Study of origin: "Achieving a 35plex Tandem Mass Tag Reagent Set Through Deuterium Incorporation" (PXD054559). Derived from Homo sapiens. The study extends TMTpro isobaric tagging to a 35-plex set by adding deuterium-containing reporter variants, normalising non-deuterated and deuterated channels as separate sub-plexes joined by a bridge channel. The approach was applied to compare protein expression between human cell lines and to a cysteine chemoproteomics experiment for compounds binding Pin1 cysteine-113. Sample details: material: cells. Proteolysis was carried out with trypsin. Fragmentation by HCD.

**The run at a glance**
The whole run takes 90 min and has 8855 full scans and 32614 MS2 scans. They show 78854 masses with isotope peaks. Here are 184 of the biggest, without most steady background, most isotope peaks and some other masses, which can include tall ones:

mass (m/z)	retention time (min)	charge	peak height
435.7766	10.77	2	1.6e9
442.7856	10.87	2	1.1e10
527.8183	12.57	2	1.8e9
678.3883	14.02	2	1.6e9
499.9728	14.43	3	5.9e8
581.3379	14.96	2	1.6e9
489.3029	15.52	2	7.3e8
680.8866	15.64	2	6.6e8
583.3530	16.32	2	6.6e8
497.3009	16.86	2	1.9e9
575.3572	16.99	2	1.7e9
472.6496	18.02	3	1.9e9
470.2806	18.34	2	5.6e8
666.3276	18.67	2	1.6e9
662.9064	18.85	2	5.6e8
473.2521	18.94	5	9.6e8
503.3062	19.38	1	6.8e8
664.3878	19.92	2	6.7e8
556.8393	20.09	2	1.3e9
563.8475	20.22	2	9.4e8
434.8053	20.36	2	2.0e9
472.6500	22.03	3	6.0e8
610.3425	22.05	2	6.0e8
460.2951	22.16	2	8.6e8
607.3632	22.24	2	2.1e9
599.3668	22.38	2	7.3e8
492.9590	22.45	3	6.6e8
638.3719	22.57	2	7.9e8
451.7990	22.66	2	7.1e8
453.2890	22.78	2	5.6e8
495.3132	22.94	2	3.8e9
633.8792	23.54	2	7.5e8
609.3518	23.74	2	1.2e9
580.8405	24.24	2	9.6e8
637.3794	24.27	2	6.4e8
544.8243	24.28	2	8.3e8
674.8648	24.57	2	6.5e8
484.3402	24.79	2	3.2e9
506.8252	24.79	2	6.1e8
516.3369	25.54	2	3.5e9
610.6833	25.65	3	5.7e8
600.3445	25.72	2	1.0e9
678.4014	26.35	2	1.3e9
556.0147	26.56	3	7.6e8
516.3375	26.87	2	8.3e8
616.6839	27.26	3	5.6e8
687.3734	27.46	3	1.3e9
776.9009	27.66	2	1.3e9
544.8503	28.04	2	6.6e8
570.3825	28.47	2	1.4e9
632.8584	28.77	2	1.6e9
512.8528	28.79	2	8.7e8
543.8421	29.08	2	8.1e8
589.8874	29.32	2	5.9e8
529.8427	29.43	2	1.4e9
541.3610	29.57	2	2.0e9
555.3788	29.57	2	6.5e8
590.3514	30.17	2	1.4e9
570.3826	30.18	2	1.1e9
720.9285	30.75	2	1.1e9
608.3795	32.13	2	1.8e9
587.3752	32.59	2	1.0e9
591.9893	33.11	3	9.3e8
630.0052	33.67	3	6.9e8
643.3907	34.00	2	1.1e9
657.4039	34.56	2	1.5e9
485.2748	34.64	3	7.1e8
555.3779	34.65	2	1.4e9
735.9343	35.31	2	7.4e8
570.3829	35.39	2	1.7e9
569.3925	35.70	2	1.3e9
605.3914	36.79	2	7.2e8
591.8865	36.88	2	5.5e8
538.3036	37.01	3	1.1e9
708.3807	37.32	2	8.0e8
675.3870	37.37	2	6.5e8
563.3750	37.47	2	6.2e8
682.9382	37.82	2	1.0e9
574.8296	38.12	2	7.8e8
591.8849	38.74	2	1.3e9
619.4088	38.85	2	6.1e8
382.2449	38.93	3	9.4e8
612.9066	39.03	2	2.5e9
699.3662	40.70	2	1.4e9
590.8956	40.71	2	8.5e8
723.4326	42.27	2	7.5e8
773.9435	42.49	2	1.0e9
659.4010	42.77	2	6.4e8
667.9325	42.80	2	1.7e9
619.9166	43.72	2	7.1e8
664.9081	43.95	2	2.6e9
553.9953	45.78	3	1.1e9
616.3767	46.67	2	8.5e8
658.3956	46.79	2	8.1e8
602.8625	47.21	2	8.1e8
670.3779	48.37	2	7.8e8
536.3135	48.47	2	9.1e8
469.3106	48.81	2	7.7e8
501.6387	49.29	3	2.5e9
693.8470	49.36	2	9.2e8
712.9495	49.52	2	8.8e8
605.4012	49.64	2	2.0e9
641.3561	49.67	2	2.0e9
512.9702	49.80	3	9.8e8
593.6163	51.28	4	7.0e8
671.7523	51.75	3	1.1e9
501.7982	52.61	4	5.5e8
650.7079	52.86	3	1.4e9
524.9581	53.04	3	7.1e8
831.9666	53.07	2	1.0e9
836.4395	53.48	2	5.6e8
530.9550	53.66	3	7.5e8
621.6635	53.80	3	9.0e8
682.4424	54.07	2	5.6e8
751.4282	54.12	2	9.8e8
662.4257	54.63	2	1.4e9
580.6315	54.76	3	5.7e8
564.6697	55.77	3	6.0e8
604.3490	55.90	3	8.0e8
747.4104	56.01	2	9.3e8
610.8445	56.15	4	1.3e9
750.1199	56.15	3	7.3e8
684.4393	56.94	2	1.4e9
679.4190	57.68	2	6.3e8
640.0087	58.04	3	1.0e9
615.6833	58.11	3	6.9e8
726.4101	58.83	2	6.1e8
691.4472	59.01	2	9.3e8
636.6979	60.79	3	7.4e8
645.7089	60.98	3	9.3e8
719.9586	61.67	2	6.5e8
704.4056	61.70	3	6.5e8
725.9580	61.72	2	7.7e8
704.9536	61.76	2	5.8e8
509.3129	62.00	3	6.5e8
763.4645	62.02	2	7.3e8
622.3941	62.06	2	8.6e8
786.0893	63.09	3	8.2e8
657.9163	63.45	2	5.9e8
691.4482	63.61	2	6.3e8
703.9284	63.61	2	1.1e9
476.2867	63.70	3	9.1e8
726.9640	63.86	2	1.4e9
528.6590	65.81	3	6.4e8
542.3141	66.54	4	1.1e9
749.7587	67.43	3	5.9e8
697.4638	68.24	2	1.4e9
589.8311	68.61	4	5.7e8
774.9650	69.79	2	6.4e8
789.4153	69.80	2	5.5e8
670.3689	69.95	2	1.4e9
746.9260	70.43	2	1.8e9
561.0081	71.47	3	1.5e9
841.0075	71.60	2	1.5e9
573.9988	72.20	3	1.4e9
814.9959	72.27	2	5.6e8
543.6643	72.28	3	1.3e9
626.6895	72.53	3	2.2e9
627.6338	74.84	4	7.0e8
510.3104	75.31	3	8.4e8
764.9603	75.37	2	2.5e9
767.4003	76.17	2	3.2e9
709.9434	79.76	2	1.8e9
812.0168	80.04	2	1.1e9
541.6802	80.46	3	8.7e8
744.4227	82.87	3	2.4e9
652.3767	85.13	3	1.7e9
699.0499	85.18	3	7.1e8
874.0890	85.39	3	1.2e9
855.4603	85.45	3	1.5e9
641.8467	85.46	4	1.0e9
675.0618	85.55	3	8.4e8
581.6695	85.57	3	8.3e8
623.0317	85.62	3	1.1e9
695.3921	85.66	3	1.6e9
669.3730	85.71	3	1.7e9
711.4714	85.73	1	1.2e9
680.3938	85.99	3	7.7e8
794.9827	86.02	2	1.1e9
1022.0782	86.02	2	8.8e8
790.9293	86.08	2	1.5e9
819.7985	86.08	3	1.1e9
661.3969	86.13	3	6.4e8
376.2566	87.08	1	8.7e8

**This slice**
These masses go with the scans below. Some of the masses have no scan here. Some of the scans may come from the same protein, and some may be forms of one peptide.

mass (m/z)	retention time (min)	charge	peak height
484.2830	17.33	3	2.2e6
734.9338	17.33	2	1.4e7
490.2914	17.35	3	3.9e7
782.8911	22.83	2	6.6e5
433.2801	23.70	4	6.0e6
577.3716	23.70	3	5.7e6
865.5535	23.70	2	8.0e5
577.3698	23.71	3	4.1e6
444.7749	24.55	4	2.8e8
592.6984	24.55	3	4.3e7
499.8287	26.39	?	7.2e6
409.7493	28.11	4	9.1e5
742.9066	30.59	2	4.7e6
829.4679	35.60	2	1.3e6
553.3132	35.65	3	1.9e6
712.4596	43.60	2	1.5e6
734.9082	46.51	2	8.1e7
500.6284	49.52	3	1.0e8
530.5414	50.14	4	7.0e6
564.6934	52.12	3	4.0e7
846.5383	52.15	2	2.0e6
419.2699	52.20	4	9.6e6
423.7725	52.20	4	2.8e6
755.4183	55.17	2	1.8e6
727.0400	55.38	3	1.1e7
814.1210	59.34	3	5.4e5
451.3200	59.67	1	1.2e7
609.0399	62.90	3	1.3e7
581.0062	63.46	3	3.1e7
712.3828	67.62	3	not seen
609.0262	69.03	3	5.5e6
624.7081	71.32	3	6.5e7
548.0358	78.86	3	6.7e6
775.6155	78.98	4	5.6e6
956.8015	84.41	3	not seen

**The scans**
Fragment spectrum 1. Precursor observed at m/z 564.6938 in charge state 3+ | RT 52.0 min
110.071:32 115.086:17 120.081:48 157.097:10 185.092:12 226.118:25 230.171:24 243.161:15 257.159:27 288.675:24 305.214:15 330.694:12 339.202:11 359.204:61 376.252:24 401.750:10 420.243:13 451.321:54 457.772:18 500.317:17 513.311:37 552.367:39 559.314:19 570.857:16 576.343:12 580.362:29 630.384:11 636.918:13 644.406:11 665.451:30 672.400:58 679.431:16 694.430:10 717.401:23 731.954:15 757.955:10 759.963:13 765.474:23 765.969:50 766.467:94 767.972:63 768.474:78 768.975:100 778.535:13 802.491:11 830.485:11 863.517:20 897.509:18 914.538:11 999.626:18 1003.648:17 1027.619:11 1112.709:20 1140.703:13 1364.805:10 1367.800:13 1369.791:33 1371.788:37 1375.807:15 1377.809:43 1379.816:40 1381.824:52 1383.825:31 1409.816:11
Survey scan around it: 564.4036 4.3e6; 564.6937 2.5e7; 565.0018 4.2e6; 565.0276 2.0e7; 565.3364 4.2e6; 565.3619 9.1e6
Fragment matches:
451.321,y1 +K[TMTpro]
552.367,y2 +T
665.451,y3 +L
778.535,y4 +I
1003.648,y6 +PQ
636.918,y8++ +RI
420.243,b1 +[TMTpro]-D
576.343,b2 +R
288.675,b2++
914.538,b5 +IPQ
457.772,b5++
1027.619,b6 +I
1140.703,b7 +L
570.857,b7++
559.314,b2-NH3
672.400,b3-NH3
768.474,b4-H2O
897.509,b5-NH3
999.626,a6
1112.709,a7
339.202,int IPQ
305.214,cleaved tag
Candidate peptides: {"[TMTpro]-DRIPQILTK[TMTpro]": "99%"}
Protein: Damage-control phosphatase ARMT1 (ARMT1, Q9H993)

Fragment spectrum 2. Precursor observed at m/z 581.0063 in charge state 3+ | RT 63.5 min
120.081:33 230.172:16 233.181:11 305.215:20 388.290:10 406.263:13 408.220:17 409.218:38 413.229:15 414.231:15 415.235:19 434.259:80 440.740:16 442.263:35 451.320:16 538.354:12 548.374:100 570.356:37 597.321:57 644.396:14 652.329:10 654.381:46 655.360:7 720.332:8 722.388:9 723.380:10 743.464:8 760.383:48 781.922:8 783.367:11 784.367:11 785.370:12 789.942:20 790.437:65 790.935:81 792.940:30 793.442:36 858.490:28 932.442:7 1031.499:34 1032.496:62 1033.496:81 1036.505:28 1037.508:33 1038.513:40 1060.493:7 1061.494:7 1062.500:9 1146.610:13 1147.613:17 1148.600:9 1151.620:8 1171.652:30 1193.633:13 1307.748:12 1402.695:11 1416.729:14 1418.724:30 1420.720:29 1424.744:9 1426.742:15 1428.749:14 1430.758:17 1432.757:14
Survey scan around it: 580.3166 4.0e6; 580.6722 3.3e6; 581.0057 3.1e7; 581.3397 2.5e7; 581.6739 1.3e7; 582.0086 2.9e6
Fragment matches:
451.320,y1 +K[TMTpro]
548.374,y2 +P
442.263,y5++ +VVD[Cation:Na]
1307.748,y9
654.381,y9++
434.259,b1 +[TMTpro]-E
644.396,b3 +PL
743.464,b4 +V
858.490,b5 +D
1193.633,b8 +VVD[Cation:Na]
406.263,a1
305.215,cleaved tag
Candidate peptides: {"[TMTpro]-EPLVDVVDPK[TMTpro] plus a sodium ion in place of a proton (+21.982 Da), site not determined": "90%"}
Protein: Protein arginine N-methyltransferase 1 (PRMT1, Q99873)

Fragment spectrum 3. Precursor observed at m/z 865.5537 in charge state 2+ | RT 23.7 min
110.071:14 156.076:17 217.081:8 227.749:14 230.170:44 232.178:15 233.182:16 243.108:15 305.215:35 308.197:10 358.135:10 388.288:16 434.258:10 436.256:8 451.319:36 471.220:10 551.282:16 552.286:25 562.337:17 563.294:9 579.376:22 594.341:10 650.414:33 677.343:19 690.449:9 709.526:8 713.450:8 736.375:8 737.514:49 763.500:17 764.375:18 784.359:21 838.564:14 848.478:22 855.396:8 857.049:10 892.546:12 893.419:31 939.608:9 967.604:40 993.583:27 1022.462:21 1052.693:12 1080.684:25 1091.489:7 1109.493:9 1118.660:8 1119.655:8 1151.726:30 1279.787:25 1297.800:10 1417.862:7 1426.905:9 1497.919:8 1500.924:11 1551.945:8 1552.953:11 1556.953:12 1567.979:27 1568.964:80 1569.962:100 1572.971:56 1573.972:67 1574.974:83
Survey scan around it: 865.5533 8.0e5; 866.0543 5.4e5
Fragment matches:
451.319,y1 +K[TMTpro]
579.376,y2 +Q
650.414,y3 +A
763.500,y4 +L
892.546,y5 +E
993.583,y6 +T
737.514,b1 +[TMTpro]-K[TMTpro]
838.564,b2 +T
967.604,b3 +E
1080.684,b4 +L
1151.726,b5 +A
1279.787,b6 +Q
709.526,a1
939.608,a3
1052.693,a4
857.049,precursor-NH3++
305.215,cleaved tag
Candidate peptides: {"[TMTpro]-K[TMTpro]TELAQK[TMTpro]": "99%"}
Protein: IST1 homolog (IST1, P53990) (or a close relative)

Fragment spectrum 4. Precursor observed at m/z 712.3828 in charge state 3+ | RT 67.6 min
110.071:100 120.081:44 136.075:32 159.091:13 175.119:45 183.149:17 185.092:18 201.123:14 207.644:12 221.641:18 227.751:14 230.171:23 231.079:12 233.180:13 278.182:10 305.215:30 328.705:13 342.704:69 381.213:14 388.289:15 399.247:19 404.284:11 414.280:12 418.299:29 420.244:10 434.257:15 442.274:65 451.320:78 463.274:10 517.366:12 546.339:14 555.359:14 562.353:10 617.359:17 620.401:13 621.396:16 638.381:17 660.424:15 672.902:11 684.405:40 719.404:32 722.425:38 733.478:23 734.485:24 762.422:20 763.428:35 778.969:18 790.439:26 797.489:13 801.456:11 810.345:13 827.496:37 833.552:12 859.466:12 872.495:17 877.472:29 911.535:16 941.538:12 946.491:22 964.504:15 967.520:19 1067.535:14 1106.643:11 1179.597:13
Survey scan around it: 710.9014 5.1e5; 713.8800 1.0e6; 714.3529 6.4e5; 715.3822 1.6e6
Fragment matches:
175.119,y1 +R
442.274,b1 +[TMTpro]-H
221.641,b1++
555.359,b2 +L
278.182,b2++
684.405,b3 +E
342.704,b3++
797.489,b4 +I
399.247,b4++
911.535,b5 +N
414.280,a1
110.071,imm. H
305.215,cleaved tag
Candidate peptides: {"[TMTpro]-HLEINPDHPIM[Oxidation]ETLR": "75%", "[TMTpro]-HLEINPDH[Oxidation]PIMETLR": "10%"}
Positional isomers that this scan does not fully resolve.
Protein: Putative heat shock protein HSP 90-beta-3 (HSP90AB3P, Q58FF7)

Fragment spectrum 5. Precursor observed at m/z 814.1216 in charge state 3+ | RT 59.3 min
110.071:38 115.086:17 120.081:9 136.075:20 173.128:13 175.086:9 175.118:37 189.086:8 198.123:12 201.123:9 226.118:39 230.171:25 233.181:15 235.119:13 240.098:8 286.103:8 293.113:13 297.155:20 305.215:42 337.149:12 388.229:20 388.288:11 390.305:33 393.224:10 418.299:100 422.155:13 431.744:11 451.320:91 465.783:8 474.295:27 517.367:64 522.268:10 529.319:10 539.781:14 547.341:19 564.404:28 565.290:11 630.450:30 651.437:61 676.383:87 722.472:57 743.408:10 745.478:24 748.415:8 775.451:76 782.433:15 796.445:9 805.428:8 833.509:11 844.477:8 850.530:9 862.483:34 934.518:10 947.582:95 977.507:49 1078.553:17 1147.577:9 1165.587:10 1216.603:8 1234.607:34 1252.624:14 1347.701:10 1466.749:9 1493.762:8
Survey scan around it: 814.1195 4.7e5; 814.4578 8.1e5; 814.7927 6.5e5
Fragment matches:
451.320,y1 +K[TMTpro]
564.404,y2 +L
651.437,y3 +S
722.472,y4 +A
850.530,y5 +Q
947.582,y6 +P
474.295,y6++
418.299,b1 +[TMTpro]-I
547.341,b2 +E
676.383,b3 +E
775.451,b4 +V
862.483,b5 +S
977.507,b6 +D
1078.553,b7 +T
1165.587,b8 +S
1252.624,b9 +S
1493.762,b11 +LQ
833.509,y5-NH3
465.783,y6-NH3++
529.319,y7-H2O++
844.477,b5-H2O
1147.577,b8-H2O
1234.607,b9-H2O
1347.701,b10-H2O
390.305,a1
173.128,int SL-CO
189.086,int TS
198.123,int QP-CO
201.123,int SL
226.118,int QP
297.155,int PQA
305.215,cleaved tag
Candidate peptides: {"[TMTpro]-IEEVSDTSSLQPQASLK[TMTpro]": "99%"}
Protein: RNA polymerase II-associated protein 3 (RPAP3, Q9H6T3)

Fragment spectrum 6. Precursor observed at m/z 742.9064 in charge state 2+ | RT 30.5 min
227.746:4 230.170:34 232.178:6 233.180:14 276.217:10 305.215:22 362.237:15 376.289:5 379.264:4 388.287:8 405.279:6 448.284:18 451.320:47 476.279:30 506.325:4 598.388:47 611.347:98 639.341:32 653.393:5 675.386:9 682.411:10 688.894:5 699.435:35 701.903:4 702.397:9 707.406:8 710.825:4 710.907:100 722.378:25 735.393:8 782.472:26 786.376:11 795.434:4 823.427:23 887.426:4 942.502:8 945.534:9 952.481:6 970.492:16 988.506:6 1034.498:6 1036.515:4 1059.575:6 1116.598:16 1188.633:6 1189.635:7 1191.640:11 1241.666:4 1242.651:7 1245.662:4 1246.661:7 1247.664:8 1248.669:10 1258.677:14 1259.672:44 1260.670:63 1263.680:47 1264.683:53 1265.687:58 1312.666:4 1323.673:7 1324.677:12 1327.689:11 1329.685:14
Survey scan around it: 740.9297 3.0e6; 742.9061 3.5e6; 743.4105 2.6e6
Fragment matches:
451.320,y1 +K[TMTpro]
598.388,y2 +F
699.435,y3 +T
362.237,b1 +[TMTpro]-G
476.279,b2 +N
639.341,b3 +Y
786.376,b4 +M[Oxidation]
887.426,b5 +T
1034.498,b6 +F
682.411,y3-NH3
782.472,y4-CH4SO
945.534,y5-CH4SO
1059.575,y6-CH4SO
722.378,b4-CH4SO
823.427,b5-CH4SO
970.492,b6-CH4SO
448.284,a2
611.347,a3
710.907,precursor-CH4SO++
305.215,cleaved tag
Candidate peptides: {"[TMTpro]-GNYM[Oxidation]TFK[TMTpro]": "99%"}
Protein: ATP-binding cassette sub-family F member 1 (ABCF1, Q8NE71)

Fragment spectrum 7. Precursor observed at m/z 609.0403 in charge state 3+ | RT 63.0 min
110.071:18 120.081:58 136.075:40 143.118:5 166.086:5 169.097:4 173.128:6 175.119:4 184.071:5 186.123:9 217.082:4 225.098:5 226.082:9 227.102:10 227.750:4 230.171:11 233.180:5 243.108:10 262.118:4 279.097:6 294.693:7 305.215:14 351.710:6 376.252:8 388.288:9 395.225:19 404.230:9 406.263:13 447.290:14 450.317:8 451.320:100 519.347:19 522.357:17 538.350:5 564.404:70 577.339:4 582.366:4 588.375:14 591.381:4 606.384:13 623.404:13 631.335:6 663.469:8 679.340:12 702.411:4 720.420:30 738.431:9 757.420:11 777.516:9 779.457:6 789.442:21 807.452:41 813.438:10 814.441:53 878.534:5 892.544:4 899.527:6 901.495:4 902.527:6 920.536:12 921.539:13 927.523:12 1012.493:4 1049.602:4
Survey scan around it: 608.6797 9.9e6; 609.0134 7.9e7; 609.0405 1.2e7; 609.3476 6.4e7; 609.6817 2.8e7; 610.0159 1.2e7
Fragment matches:
451.320,y1 +K[TMTpro]
564.404,y2 +I
663.469,y3 +V
777.516,y4 +N
406.263,b1 +[TMTpro]-T
519.347,b2 +L
606.384,b3 +S
720.420,b4 +N
807.452,b5 +S
920.536,b6 +L
702.411,b4-H2O
789.442,b5-H2O
902.527,b6-H2O
779.457,a5
892.544,a6
243.108,int QN
305.215,cleaved tag
921.539,b6 13C
Candidate peptides: {"[TMTpro]-TLSNSLQNVIK[TMTpro]": "99%"}
Protein: Exocyst complex component 6B (EXOC6B, Q9Y2D4)

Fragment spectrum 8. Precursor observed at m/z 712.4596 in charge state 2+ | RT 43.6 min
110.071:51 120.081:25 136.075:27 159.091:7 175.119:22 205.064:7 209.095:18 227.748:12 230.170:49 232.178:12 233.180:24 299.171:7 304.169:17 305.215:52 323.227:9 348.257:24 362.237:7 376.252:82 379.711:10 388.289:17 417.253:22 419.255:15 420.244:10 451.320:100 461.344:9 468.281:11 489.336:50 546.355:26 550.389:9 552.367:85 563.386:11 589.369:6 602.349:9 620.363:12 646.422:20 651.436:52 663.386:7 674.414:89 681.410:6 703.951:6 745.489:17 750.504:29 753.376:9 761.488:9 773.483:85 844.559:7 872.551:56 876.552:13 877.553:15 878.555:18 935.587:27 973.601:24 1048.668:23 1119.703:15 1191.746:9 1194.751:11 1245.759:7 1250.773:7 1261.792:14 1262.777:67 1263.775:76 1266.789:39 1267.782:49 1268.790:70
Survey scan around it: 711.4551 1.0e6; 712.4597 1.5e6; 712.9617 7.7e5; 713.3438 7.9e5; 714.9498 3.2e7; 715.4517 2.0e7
Fragment matches:
451.320,y1 +K[TMTpro]
552.367,y2 +T
651.436,y3 +V
750.504,y4 +V
878.555,y5 +Q
935.587,y6 +G
1048.668,y7 +L
376.252,b1 +[TMTpro]-A
489.336,b2 +L
546.355,b3 +G
674.414,b4 +Q
773.483,b5 +V
872.551,b6 +V
973.601,b7 +T
348.257,a1
461.344,a2
646.422,a4
745.489,a5
844.559,a6
703.951,precursor-NH3++
299.171,int LGQ
305.215,cleaved tag
Candidate peptides: {"[TMTpro]-ALGQVVTK[TMTpro]": "99%"}
Protein: Leucine-rich repeat and WD repeat-containing protein 1 (LRWD1, Q9UFC0)

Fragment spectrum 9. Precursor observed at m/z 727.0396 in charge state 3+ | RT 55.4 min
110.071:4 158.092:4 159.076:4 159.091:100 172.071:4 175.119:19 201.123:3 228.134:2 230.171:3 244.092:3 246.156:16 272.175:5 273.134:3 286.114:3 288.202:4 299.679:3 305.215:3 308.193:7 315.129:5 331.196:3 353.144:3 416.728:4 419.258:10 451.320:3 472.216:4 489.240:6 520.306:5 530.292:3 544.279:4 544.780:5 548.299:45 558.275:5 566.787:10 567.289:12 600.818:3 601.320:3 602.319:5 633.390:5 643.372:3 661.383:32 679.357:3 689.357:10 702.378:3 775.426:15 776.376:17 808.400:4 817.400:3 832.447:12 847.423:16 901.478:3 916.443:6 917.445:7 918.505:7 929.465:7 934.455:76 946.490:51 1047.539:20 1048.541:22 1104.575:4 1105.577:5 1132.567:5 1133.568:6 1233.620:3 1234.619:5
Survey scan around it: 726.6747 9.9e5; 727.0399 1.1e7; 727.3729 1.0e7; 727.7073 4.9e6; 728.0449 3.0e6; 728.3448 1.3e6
Fragment matches:
175.119,y1 +R
246.156,y2 +A
489.240,y4 +NE
602.319,y5 +I
689.357,y6 +S
847.423,y8 +AS
934.455,y9 +S
1047.539,y10 +I
1233.620,y11 +W
419.258,b1 +[TMTpro]-N
548.299,b2 +E
661.383,b3 +I
775.426,b4 +N
832.447,b5 +G
946.490,b6 +N
1132.567,b7 +W
158.092,y1-NH3
472.216,y4-NH3
916.443,y9-H2O
530.292,b2-H2O
643.372,b3-H2O
929.465,b6-NH3
520.306,a2
633.390,a3
1104.575,a7
159.076,int SA
172.071,int NG
201.123,int IS
228.134,int IN
244.092,int NE
286.114,int NGN
315.129,int NEA
159.091,imm. W
305.215,cleaved tag
1048.541,y10 13C
1105.577,a7 13C
1133.568,b7 13C
Candidate peptides: {"[TMTpro]-NEINGNWISASSINEAR": "99%"}
Protein: Programmed cell death protein 4 (PDCD4, Q53EL6)

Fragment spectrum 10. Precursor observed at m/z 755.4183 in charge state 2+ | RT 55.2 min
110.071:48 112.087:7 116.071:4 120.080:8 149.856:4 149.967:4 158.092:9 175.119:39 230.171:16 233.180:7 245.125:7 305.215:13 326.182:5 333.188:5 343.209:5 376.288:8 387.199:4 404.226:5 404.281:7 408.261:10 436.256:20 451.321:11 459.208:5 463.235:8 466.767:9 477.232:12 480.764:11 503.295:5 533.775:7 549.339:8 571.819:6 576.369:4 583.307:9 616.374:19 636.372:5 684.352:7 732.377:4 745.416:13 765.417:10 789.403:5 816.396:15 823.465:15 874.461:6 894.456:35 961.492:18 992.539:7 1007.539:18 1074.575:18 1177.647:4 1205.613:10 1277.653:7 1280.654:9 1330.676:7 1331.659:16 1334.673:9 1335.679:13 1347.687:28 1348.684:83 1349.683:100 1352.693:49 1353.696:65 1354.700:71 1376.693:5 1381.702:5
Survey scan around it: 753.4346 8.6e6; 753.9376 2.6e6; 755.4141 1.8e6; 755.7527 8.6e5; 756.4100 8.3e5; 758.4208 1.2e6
Fragment matches:
175.119,y1 +R
333.188,y3 +AS
404.226,y4 +A
503.295,y5 +V
616.374,y6 +L
745.416,y7 +E
874.461,y8 +E
961.492,y9 +S
1074.575,y10 +I
436.256,b1 +[TMTpro]-M
549.339,b2 +I
636.372,b3 +S
765.417,b4 +E
894.456,b5 +E
1007.539,b6 +L
1177.647,b8 +VA
158.092,y1-NH3
245.125,y2-NH3
387.199,y4-NH3
408.261,a1
459.208,int ISEE
112.087,imm. R-NH3
305.215,cleaved tag
Candidate peptides: {"[TMTpro]-MISEELVAASR": "99%"}
Protein: Leucine-rich repeat and WD repeat-containing protein 1 (LRWD1, Q9UFC0)

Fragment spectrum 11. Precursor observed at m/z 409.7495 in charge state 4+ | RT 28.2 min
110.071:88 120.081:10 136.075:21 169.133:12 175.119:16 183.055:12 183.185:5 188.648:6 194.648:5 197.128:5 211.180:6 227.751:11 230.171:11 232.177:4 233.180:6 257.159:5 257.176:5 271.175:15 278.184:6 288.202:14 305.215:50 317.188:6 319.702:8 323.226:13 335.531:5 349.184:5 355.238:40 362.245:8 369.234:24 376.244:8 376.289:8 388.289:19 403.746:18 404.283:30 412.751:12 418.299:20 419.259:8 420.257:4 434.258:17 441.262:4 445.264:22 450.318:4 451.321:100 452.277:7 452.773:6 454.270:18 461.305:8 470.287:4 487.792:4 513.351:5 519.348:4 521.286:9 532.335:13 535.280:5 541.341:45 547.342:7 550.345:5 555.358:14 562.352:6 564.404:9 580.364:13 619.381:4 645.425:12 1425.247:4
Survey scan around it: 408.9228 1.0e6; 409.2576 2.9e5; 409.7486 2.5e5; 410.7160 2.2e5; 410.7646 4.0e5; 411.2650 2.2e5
Fragment matches:
451.321,y1 +K[TMTpro]
564.404,y2 +I
404.283,b1 +[TMTpro]-V
541.341,b2 +H
271.175,b2++
319.702,b3++ +P
369.234,b4++ +V
412.751,b5++ +S
441.262,y5-H2O++
403.746,b5-H2O++
454.270,b6-H2O++
376.289,a1
513.351,a2
169.133,int PV-CO
197.128,int PV
110.071,imm. H
305.215,cleaved tag
Candidate peptides: {"[TMTpro]-VHPVSTM[Oxidation]IK[TMTpro]": "99%"}
Protein: L-lactate dehydrogenase A chain (LDHA, P00338)

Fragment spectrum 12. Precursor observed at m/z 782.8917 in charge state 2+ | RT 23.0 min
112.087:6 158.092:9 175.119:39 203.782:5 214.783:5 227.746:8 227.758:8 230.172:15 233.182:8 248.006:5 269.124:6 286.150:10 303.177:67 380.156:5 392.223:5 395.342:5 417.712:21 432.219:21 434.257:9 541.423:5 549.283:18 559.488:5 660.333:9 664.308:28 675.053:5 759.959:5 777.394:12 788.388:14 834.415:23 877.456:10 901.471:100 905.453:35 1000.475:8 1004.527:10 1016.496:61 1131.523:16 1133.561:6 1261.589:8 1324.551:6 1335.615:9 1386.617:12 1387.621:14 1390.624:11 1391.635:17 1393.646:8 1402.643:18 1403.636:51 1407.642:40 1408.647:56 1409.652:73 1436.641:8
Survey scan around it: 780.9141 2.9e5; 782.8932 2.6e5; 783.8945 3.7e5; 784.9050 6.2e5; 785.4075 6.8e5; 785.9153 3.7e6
Fragment matches:
175.119,y1 +R
303.177,y2 +Q
432.219,y3 +E
660.333,y5 +VE
788.388,y7 +GA
901.471,y8 +L
1016.496,y9 +D
1131.523,y10 +D
434.257,b1 +[TMTpro]-E
549.283,b2 +D
664.308,b3 +D
777.394,b4 +L
834.415,b5 +G
905.453,b6 +A
1004.527,b7 +V
1133.561,b8 +E
158.092,y1-NH3
286.150,y2-NH3
877.456,a6
112.087,imm. R-NH3
Candidate peptides: {"[TMTpro]-EDDLGAVEEQR": "99%"}
Protein: Oxysterol-binding protein-related protein 11 (OSBPL11, Q9BXB4)

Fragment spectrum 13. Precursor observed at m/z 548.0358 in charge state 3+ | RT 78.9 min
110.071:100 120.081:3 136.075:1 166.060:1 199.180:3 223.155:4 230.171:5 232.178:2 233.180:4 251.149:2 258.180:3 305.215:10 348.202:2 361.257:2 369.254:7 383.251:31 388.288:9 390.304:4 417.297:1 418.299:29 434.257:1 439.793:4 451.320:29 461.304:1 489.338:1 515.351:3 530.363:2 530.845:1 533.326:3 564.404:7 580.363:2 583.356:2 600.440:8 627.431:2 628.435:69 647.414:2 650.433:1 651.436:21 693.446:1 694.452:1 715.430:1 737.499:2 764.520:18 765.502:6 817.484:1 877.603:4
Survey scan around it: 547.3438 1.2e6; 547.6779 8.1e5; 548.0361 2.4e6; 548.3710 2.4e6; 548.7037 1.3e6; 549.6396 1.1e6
Fragment matches:
451.320,y1 +K[TMTpro]
564.404,y2 +I
651.436,y3 +S
764.520,y4 +I
877.603,y5 +I
418.299,b1 +[TMTpro]-I
515.351,b2 +P
628.435,b3 +L
765.502,b4 +H
383.251,b4++
439.793,b5++ +I
530.845,b7-H2O++
390.304,a1
600.440,a3
737.499,a4
223.155,int LH-CO
251.149,int LH
348.202,int PLH
110.071,imm. H
305.215,cleaved tag
Candidate peptides: {"[TMTpro]-IPLHIISIK[TMTpro]": "99%"}
Protein: Protein artemis (DCLRE1C, Q96SD1)

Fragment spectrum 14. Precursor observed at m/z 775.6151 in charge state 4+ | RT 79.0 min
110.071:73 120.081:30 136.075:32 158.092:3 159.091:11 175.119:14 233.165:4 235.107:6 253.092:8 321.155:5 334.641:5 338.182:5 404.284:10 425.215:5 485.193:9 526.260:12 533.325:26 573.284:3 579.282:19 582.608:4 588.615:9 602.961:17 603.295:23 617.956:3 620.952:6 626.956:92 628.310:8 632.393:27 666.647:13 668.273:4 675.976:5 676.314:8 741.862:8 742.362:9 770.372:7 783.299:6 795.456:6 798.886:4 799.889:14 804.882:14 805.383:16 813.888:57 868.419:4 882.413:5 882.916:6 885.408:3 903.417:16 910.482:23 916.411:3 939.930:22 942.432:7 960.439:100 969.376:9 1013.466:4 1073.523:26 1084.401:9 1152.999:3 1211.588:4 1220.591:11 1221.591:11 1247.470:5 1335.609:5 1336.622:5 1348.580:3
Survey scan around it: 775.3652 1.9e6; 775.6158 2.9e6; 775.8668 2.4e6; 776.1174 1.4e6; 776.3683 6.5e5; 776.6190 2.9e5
Fragment matches:
175.119,y1 +R
338.182,y2 +Y
425.215,y3 +S
526.260,y4 +T
903.417,y7 +EFT
960.439,y8 +G
1073.523,y9 +I
1220.591,y10 +F
1335.609,y11 +D
404.284,b1 +[TMTpro]-V
533.325,b2 +E
632.393,b3 +V
795.456,b4 +Y
910.482,b5 +D
1211.588,b7 +WD
741.862,b9++ +RD
770.372,b10++ +G
813.888,b11++ +S
882.413,b12++ +H
588.615,b12+++
939.930,b13++ +D
626.956,b13+++
1013.466,b14++ +F
675.976,b14+++
158.092,y1-NH3
321.155,y2-NH3
885.408,y7-H2O
942.432,y8-H2O
804.882,b11-H2O++
253.092,int HD
110.071,imm. H
120.081,imm. F
136.075,imm. Y
159.091,imm. W
676.314,b14+++ 13C
742.362,b9++ 13C
805.383,b11-H2O++ 13C
882.916,b12++ 13C
1221.591,y10 13C
1336.622,y11 13C
Candidate peptides: {"[TMTpro]-VEVYDWDRDGSHDFIGEFTTSYR as its M+1 isotope": "98%"}
Protein: Copine-8 (CPNE8, Q86YQ8) (or a close relative)

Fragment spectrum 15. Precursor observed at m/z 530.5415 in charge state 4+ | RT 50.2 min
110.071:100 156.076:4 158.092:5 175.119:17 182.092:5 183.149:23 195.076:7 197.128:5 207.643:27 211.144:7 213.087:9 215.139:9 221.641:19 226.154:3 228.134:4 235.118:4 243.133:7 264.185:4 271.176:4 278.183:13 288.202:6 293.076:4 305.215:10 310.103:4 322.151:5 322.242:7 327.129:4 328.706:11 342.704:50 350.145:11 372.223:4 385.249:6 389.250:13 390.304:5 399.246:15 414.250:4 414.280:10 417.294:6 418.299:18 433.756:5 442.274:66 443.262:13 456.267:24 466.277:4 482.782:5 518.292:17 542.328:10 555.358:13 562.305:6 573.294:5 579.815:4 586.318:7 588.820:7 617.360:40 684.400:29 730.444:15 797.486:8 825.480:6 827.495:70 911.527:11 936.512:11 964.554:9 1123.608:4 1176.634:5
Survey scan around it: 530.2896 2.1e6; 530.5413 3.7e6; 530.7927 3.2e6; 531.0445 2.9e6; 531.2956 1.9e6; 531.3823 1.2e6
Fragment matches:
175.119,y1 +R
288.202,y2 +L
389.250,y3 +T
518.292,y4 +E
442.274,b1 +[TMTpro]-H
221.641,b1++
555.358,b2 +L
278.183,b2++
684.400,b3 +E
342.704,b3++
797.486,b4 +I
399.246,b4++
911.527,b5 +N
456.267,b5++
1123.608,b7 +PD
562.305,b7++
158.092,y1-NH3
271.176,y2-NH3
372.223,y3-NH3
414.280,a1
183.149,int PI-CO
197.128,int TL-H2O
211.144,int PI
213.087,int PD
215.139,int TL
228.134,int IN
235.118,int HP
243.133,int LE
327.129,int NPD
350.145,int PDH
110.071,imm. H
305.215,cleaved tag
Candidate peptides: {"[TMTpro]-HLEINPDHPIMETLR": "90%"}
Protein: Putative heat shock protein HSP 90-beta-3 (HSP90AB3P, Q58FF7)

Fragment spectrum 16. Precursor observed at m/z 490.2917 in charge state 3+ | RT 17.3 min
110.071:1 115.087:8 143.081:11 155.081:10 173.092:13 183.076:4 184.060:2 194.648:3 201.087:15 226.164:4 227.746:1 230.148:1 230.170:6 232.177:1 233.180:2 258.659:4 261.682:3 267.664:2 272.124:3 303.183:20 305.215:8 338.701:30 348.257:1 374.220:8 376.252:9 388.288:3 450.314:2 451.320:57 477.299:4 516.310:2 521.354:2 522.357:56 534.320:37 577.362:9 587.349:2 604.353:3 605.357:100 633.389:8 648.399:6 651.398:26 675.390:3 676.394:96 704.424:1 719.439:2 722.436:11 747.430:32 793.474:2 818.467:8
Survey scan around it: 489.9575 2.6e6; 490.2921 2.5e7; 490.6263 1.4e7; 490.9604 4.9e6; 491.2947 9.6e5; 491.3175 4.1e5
Fragment matches:
451.320,y1 +K[TMTpro]
226.164,y1++
522.357,y2 +A
261.682,y2++
651.398,y3 +E
722.436,y4 +A
793.474,y5 +A
376.252,b1 +[TMTpro]-A
477.299,b2 +T
534.320,b3 +G
605.357,b4 +A
676.394,b5 +A
747.430,b6 +A
818.467,b7 +A
633.389,y3-H2O
704.424,y4-H2O
516.310,b3-H2O
587.349,b4-H2O
348.257,a1
577.362,a4
648.399,a5
719.439,a6
115.087,int AA-CO
143.081,int AA
173.092,int AE-CO
183.076,int AE-H2O
201.087,int AE
272.124,int AAE
305.215,cleaved tag
Candidate peptides: {"[TMTpro]-ATGAAAAEAK[TMTpro]": "99%"}
Protein: ATP-binding cassette sub-family F member 1 (ABCF1, Q8NE71)

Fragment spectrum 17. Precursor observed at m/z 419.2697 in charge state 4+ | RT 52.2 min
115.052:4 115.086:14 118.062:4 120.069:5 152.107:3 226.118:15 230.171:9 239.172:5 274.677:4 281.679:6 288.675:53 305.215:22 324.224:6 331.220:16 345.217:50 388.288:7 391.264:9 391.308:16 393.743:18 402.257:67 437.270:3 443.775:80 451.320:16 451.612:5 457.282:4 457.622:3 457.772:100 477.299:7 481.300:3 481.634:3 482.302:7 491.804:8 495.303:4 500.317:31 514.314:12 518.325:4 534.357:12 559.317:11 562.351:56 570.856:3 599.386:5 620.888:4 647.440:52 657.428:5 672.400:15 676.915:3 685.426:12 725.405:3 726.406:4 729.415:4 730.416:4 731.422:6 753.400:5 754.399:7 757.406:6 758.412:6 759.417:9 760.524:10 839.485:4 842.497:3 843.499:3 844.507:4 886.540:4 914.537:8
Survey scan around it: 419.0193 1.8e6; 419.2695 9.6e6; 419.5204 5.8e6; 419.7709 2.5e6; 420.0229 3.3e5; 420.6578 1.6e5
Against scan 1, this peptide measures about 18.01 Da lighter. Recurring here: that scan's b2++, b5, b5++, b7++ and y1. Shifted by that mass: scan 1's y2 to 534.357, y3 to 647.440, y4 to 760.524.
Fragment matches:
451.320,y1 +K[TMTpro]
534.357,y2 +T[Dehydrated]
647.440,y3 +L
324.224,y3++
760.524,y4 +I
288.675,b2++ +[TMTpro]-DR
345.217,b3++ +I
393.743,b4++ +P
914.537,b5 +Q
457.772,b5++
514.314,b6++ +I
570.856,b7++ +L
559.317,b2-NH3
672.400,b3-NH3
886.540,a5
226.118,int PQ
495.303,int RIPQ
305.215,cleaved tag
Candidate peptides: {"[TMTpro]-DRIPQILT[Dehydrated]K[TMTpro]": "90%"}
Protein: Damage-control phosphatase ARMT1 (ARMT1, Q9H993)

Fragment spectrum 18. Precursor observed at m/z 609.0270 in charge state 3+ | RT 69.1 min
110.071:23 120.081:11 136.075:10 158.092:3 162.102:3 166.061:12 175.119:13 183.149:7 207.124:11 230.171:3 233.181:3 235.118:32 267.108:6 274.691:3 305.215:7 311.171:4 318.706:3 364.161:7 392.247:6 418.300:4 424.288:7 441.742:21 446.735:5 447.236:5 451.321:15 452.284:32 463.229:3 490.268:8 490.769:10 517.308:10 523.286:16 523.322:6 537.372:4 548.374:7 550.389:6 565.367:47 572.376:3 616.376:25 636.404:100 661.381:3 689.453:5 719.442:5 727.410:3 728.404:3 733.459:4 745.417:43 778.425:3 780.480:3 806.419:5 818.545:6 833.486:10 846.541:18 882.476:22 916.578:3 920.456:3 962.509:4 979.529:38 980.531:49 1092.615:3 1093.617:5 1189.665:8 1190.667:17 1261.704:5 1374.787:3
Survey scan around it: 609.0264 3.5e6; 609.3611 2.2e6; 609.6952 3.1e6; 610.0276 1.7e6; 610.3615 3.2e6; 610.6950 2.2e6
Fragment matches:
175.119,y1 +R
517.308,y4 +TQL
616.376,y5 +V
745.417,y6 +E
882.476,y7 +H
441.742,y7++
979.529,y8 +P
490.268,y8++
1092.615,y9 +L
1189.665,y10 +P
452.284,b1 +[TMTpro]-F
565.367,b2 +L
636.404,b3 +A
733.459,b4 +P
846.541,b5 +L
158.092,y1-NH3
727.410,y6-H2O
962.509,y8-NH3
424.288,a1
537.372,a2
818.545,a5
207.124,int PH-CO
235.118,int PH
267.108,int HE
364.161,int PHE
463.229,int PHEV
110.071,imm. H
120.081,imm. F
305.215,cleaved tag
490.769,y8++ 13C
Candidate peptides: {"[TMTpro]-FLAPLPHEVTQLR": "99%"}
Protein: SH3 and PX domain-containing protein 2B (SH3PXD2B, A1X283)

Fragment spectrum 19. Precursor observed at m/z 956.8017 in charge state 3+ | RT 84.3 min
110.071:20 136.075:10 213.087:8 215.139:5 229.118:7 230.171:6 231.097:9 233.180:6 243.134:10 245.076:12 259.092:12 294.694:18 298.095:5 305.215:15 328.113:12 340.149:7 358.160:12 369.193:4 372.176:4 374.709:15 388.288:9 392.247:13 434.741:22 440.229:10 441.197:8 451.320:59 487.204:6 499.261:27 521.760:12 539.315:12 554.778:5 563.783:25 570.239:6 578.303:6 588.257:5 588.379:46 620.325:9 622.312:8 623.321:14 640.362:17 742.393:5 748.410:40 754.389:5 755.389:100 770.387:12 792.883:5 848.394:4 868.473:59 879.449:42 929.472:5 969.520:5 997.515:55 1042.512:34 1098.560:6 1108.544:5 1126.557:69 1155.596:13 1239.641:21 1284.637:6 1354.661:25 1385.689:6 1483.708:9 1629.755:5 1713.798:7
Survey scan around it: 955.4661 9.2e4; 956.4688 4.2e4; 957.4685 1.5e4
Fragment matches:
451.320,y1 +K[TMTpro]
588.379,y2 +H
294.694,y2++
748.410,y3 +C[Carbamidomethyl]
374.709,y3++
879.449,y4 +M
440.229,y4++
1042.512,y5 +Y
521.760,y5++
1155.596,y6 +L
578.303,y6++
1284.637,y7 +E
1385.689,y8 +T
1629.755,y10 +DE
392.247,b1 +[TMTpro]-S
539.315,b2 +F
640.362,b3 +T
755.389,b4 +D
868.473,b5 +L
997.515,b6 +E
1126.557,b7 +E
1239.641,b8 +L
1354.661,b9 +D
1483.708,b10 +E
1713.798,b12 +TE
1108.544,b7-H2O
969.520,a6
1098.560,a7
213.087,int ET-H2O
215.139,int LE-CO
229.118,int DL
231.097,int ET
243.134,int LE
245.076,int DE
259.092,int EE
298.095,int C[Carbamidomethyl]H
340.149,int DLE-H2O
358.160,int DLE
372.176,int LEE
487.204,int DLEE
110.071,imm. H
136.075,imm. Y
305.215,cleaved tag
Candidate peptides: {"[TMTpro]-SFTDLEELDETELYMC[Carbamidomethyl]HK[TMTpro]": "99%"}
Protein: Ubiquitin carboxyl-terminal hydrolase 3 (USP3, Q9Y6I4)

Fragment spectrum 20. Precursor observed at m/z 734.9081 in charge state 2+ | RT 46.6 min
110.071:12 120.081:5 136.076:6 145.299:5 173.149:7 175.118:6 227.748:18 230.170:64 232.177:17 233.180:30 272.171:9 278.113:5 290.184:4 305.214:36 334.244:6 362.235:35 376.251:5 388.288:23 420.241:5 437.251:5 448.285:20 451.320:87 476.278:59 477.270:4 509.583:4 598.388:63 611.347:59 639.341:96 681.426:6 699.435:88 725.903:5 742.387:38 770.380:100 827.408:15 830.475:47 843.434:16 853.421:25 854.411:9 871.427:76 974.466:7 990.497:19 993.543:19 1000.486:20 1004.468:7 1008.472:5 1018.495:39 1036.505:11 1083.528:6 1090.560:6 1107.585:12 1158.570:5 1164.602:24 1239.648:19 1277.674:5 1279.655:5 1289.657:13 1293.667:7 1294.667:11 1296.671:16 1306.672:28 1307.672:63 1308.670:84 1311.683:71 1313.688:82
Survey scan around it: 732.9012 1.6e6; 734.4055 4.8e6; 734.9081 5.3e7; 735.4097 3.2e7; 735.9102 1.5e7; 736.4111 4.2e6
Relative to scan 6, the neutral mass is about 16.00 Da lighter. Recurring here: scan 6's b1, b2, b3, y1, y2 and y3. Moved by the same mass: scan 6's b4 to 770.380, b5 to 871.427, b6 to 1018.495.
Fragment matches:
451.320,y1 +K[TMTpro]
598.388,y2 +F
699.435,y3 +T
830.475,y4 +M
993.543,y5 +Y
1107.585,y6 +N
362.235,b1 +[TMTpro]-G
476.278,b2 +N
639.341,b3 +Y
770.380,b4 +M
871.427,b5 +T
1018.495,b6 +F
681.426,y3-H2O
1090.560,y6-NH3
853.421,b5-H2O
1000.486,b6-H2O
334.244,a1
448.285,a2
611.347,a3
742.387,a4
843.434,a5
990.497,a6
725.903,precursor-H2O++
278.113,int NY
120.081,imm. F
136.076,imm. Y
305.214,cleaved tag
Candidate peptides: {"[TMTpro]-GNYMTFK[TMTpro]": "99%"}
Protein: ATP-binding cassette sub-family F member 1 (ABCF1, Q8NE71)

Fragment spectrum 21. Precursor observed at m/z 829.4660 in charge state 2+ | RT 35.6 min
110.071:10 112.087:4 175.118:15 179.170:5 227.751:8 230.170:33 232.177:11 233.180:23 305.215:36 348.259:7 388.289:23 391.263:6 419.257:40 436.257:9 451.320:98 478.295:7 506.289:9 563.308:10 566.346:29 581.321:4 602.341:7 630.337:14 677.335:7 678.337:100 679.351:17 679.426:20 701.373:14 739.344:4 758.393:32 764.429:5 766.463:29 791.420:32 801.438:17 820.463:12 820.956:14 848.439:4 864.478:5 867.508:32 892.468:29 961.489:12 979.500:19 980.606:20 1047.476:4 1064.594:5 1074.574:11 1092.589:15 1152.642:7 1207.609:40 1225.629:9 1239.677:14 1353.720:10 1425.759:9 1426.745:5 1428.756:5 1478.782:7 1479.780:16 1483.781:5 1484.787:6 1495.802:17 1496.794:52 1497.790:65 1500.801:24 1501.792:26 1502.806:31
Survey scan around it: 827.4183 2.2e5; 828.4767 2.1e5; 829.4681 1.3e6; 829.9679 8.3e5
Fragment matches:
451.320,y1 +K[TMTpro]
566.346,y2 +D
679.426,y3 +L
766.463,y4 +S
867.508,y5 +T
1152.642,y8 +GDI
1239.677,y9 +S
419.257,b1 +[TMTpro]-N
506.289,b2 +S
563.308,b3 +G
678.337,b4 +D
791.420,b5 +I
892.468,b6 +T
979.500,b7 +S
1092.589,b8 +L
1207.609,b9 +D
961.489,b7-H2O
1074.574,b8-H2O
391.263,a1
478.295,a2
864.478,a6
1064.594,a8
820.463,precursor-H2O++
820.956,precursor-NH3++
305.215,cleaved tag
Candidate peptides: {"[TMTpro]-NSGDITSLDK[TMTpro]": "99%"}
Protein: Protein artemis (DCLRE1C, Q96SD1)

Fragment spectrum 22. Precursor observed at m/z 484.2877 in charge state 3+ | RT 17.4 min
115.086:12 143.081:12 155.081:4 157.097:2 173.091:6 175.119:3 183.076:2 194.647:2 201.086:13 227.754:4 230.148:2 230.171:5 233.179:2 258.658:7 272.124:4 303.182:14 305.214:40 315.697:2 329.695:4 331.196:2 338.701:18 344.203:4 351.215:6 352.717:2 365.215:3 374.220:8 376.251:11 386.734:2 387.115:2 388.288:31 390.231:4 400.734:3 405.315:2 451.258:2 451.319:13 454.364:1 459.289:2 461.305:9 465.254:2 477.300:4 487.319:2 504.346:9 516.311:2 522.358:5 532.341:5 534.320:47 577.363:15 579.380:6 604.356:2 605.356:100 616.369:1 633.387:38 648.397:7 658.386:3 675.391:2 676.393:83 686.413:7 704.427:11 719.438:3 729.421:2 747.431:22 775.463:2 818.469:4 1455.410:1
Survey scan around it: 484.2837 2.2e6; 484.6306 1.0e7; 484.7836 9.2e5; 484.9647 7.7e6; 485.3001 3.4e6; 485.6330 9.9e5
Against scan 16, the neutral mass is about 18.01 Da lighter. Shared peaks include that scan's b2, b3, b4, b5, b6, b7, y1 and y2. Shifted by that mass: scan 16's y3 to 633.387, y4 to 704.427, y5 to 775.463.
Fragment matches:
451.319,y1 +K[TMTpro]
522.358,y2 +A
633.387,y3 +E[Dehydrated]
704.427,y4 +A
352.717,y4++
775.463,y5 +A
376.251,b1 +[TMTpro]-A
477.300,b2 +T
534.320,b3 +G
605.356,b4 +A
676.393,b5 +A
747.431,b6 +A
818.469,b7 +A
504.346,y2-H2O
686.413,y4-H2O
344.203,y4-NH3++
459.289,b2-H2O
516.311,b3-H2O
658.386,b5-H2O
729.421,b6-H2O
577.363,a4
648.397,a5
719.438,a6
115.086,int AA-CO
143.081,int AA
155.081,int AE[Dehydrated]-CO
183.076,int AE[Dehydrated]
305.214,cleaved tag
Candidate peptides: {"[TMTpro]-ATGAAAAE[Dehydrated]AK[TMTpro]": "90%"}
Protein: ATP-binding cassette sub-family F member 1 (ABCF1, Q8NE71)

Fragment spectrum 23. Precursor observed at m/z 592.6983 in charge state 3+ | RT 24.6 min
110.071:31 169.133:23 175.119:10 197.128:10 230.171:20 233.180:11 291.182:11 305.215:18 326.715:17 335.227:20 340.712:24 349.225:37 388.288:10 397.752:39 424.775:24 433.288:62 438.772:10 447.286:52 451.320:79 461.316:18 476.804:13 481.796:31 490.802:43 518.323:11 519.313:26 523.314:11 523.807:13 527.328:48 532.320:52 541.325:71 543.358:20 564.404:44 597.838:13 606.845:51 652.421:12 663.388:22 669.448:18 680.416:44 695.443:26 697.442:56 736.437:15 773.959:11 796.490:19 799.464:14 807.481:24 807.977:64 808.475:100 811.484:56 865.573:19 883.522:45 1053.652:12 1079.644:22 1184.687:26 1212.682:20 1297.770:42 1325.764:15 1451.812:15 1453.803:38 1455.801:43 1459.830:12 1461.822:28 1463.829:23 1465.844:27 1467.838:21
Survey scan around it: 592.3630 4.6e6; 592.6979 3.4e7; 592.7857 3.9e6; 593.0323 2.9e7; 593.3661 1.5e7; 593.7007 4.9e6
Fragment matches:
451.320,y1 +K[TMTpro]
564.404,y2 +I
695.443,y3 +M
796.490,y4 +T
883.522,y5 +S
1079.644,y7 +PV
461.316,b1 +[TMTpro]-R
697.442,b3 +VH
349.225,b3++
397.752,b4++ +P
447.286,b5++ +V
490.802,b6++ +S
541.325,b7++ +T
1212.682,b8 +M
606.845,b8++
1325.764,b9 +I
663.388,b9++
1297.770,y9-H2O
543.358,b2-NH3
680.416,b3-NH3
340.712,b3-NH3++
438.772,b5-NH3++
481.796,b6-H2O++
532.320,b7-H2O++
597.838,b8-H2O++
669.448,a3
1184.687,a8
169.133,int PV-CO
197.128,int PV
110.071,imm. H
305.215,cleaved tag
Candidate peptides: {"[TMTpro]-RVHPVSTMIK[TMTpro]": "99%"}
Protein: L-lactate dehydrogenase A chain (LDHA, P00338)

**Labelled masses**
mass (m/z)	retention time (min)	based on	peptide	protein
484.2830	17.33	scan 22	[TMTpro]-ATGAAAAE[Dehydrated]AK[TMTpro]	ABCF1
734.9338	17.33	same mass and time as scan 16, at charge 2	[TMTpro]-ATGAAAAEAK[TMTpro]	ABCF1
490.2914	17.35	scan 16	[TMTpro]-ATGAAAAEAK[TMTpro]	ABCF1
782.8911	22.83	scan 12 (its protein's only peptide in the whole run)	[TMTpro]-EDDLGAVEEQR	OSBPL11 (rests on one peptide)
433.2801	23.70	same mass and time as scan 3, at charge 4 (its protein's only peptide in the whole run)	[TMTpro]-K[TMTpro]TELAQK[TMTpro]	IST1 (or a close relative) (rests on one peptide)
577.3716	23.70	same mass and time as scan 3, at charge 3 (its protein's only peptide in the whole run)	[TMTpro]-K[TMTpro]TELAQK[TMTpro]	IST1 (or a close relative) (rests on one peptide)
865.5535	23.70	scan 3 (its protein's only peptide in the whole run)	[TMTpro]-K[TMTpro]TELAQK[TMTpro]	IST1 (or a close relative) (rests on one peptide)
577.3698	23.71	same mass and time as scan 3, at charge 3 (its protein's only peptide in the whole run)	[TMTpro]-K[TMTpro]TELAQK[TMTpro]	IST1 (or a close relative) (rests on one peptide)
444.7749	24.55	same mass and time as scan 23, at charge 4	[TMTpro]-RVHPVSTMIK[TMTpro]	LDHA
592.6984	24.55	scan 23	[TMTpro]-RVHPVSTMIK[TMTpro]	LDHA
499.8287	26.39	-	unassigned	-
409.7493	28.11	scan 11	[TMTpro]-VHPVSTM[Oxidation]IK[TMTpro]	LDHA
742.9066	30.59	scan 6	[TMTpro]-GNYM[Oxidation]TFK[TMTpro]	ABCF1
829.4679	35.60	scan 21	[TMTpro]-NSGDITSLDK[TMTpro]	DCLRE1C
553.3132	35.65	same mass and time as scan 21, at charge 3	[TMTpro]-NSGDITSLDK[TMTpro]	DCLRE1C
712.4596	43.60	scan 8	[TMTpro]-ALGQVVTK[TMTpro]	LRWD1
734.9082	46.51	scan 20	[TMTpro]-GNYMTFK[TMTpro]	ABCF1
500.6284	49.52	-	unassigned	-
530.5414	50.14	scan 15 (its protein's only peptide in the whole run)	[TMTpro]-HLEINPDHPIMETLR	HSP90AB3P (rests on one peptide)
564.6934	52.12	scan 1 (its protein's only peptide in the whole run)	[TMTpro]-DRIPQILTK[TMTpro]	ARMT1 (rests on one peptide)
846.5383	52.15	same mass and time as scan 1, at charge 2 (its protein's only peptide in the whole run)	[TMTpro]-DRIPQILTK[TMTpro]	ARMT1 (rests on one peptide)
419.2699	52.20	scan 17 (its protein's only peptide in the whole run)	[TMTpro]-DRIPQILT[Dehydrated]K[TMTpro]	ARMT1 (rests on one peptide)
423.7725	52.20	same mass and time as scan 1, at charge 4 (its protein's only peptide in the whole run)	[TMTpro]-DRIPQILTK[TMTpro]	ARMT1 (rests on one peptide)
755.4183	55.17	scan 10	[TMTpro]-MISEELVAASR	LRWD1
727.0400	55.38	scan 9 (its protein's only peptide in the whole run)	[TMTpro]-NEINGNWISASSINEAR	PDCD4 (rests on one peptide)
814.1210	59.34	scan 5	[TMTpro]-IEEVSDTSSLQPQASLK[TMTpro]	RPAP3
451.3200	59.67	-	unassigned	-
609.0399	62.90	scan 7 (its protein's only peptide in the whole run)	[TMTpro]-TLSNSLQNVIK[TMTpro]	EXOC6B (rests on one peptide)
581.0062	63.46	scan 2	[TMTpro]-EPLVDVVDPK[TMTpro] with a sodium ion in place of a proton (+21.982 Da) (unlocalised)	PRMT1
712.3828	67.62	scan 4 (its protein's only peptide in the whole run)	[TMTpro]-HLEINPDHPIM[Oxidation]ETLR (site uncertain)	HSP90AB3P (rests on one peptide)
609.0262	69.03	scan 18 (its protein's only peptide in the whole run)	[TMTpro]-FLAPLPHEVTQLR	SH3PXD2B (rests on one peptide)
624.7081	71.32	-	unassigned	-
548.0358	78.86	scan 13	[TMTpro]-IPLHIISIK[TMTpro]	DCLRE1C
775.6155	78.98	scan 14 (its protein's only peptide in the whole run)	[TMTpro]-VEVYDWDRDGSHDFIGEFTTSYR as its M+1 isotope	CPNE8 (or a close relative) (rests on one peptide)
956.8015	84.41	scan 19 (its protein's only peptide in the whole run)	[TMTpro]-SFTDLEELDETELYMC[Carbamidomethyl]HK[TMTpro]	USP3 (rests on one peptide)

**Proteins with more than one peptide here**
- Scans 6, 16, 20 and 22: 2 peptides of ATP-binding cassette sub-family F member 1 (ABCF1, Q8NE71). These scans cover residues 421-430 and 531-537 of its 845 residues.
- Scans 8 and 10: 2 peptides of Leucine-rich repeat and WD repeat-containing protein 1 (LRWD1, Q9UFC0). These scans cover residues 194-204 and 610-617 of its 647 residues.
- Scans 11 and 23: 2 peptides of L-lactate dehydrogenase A chain (LDHA, P00338). These scans cover residues 269-278 of its 332 residues.
- Scans 13 and 21: 2 peptides of Protein artemis (DCLRE1C, Q96SD1). These scans cover residues 280-288 and 566-575 of its 692 residues.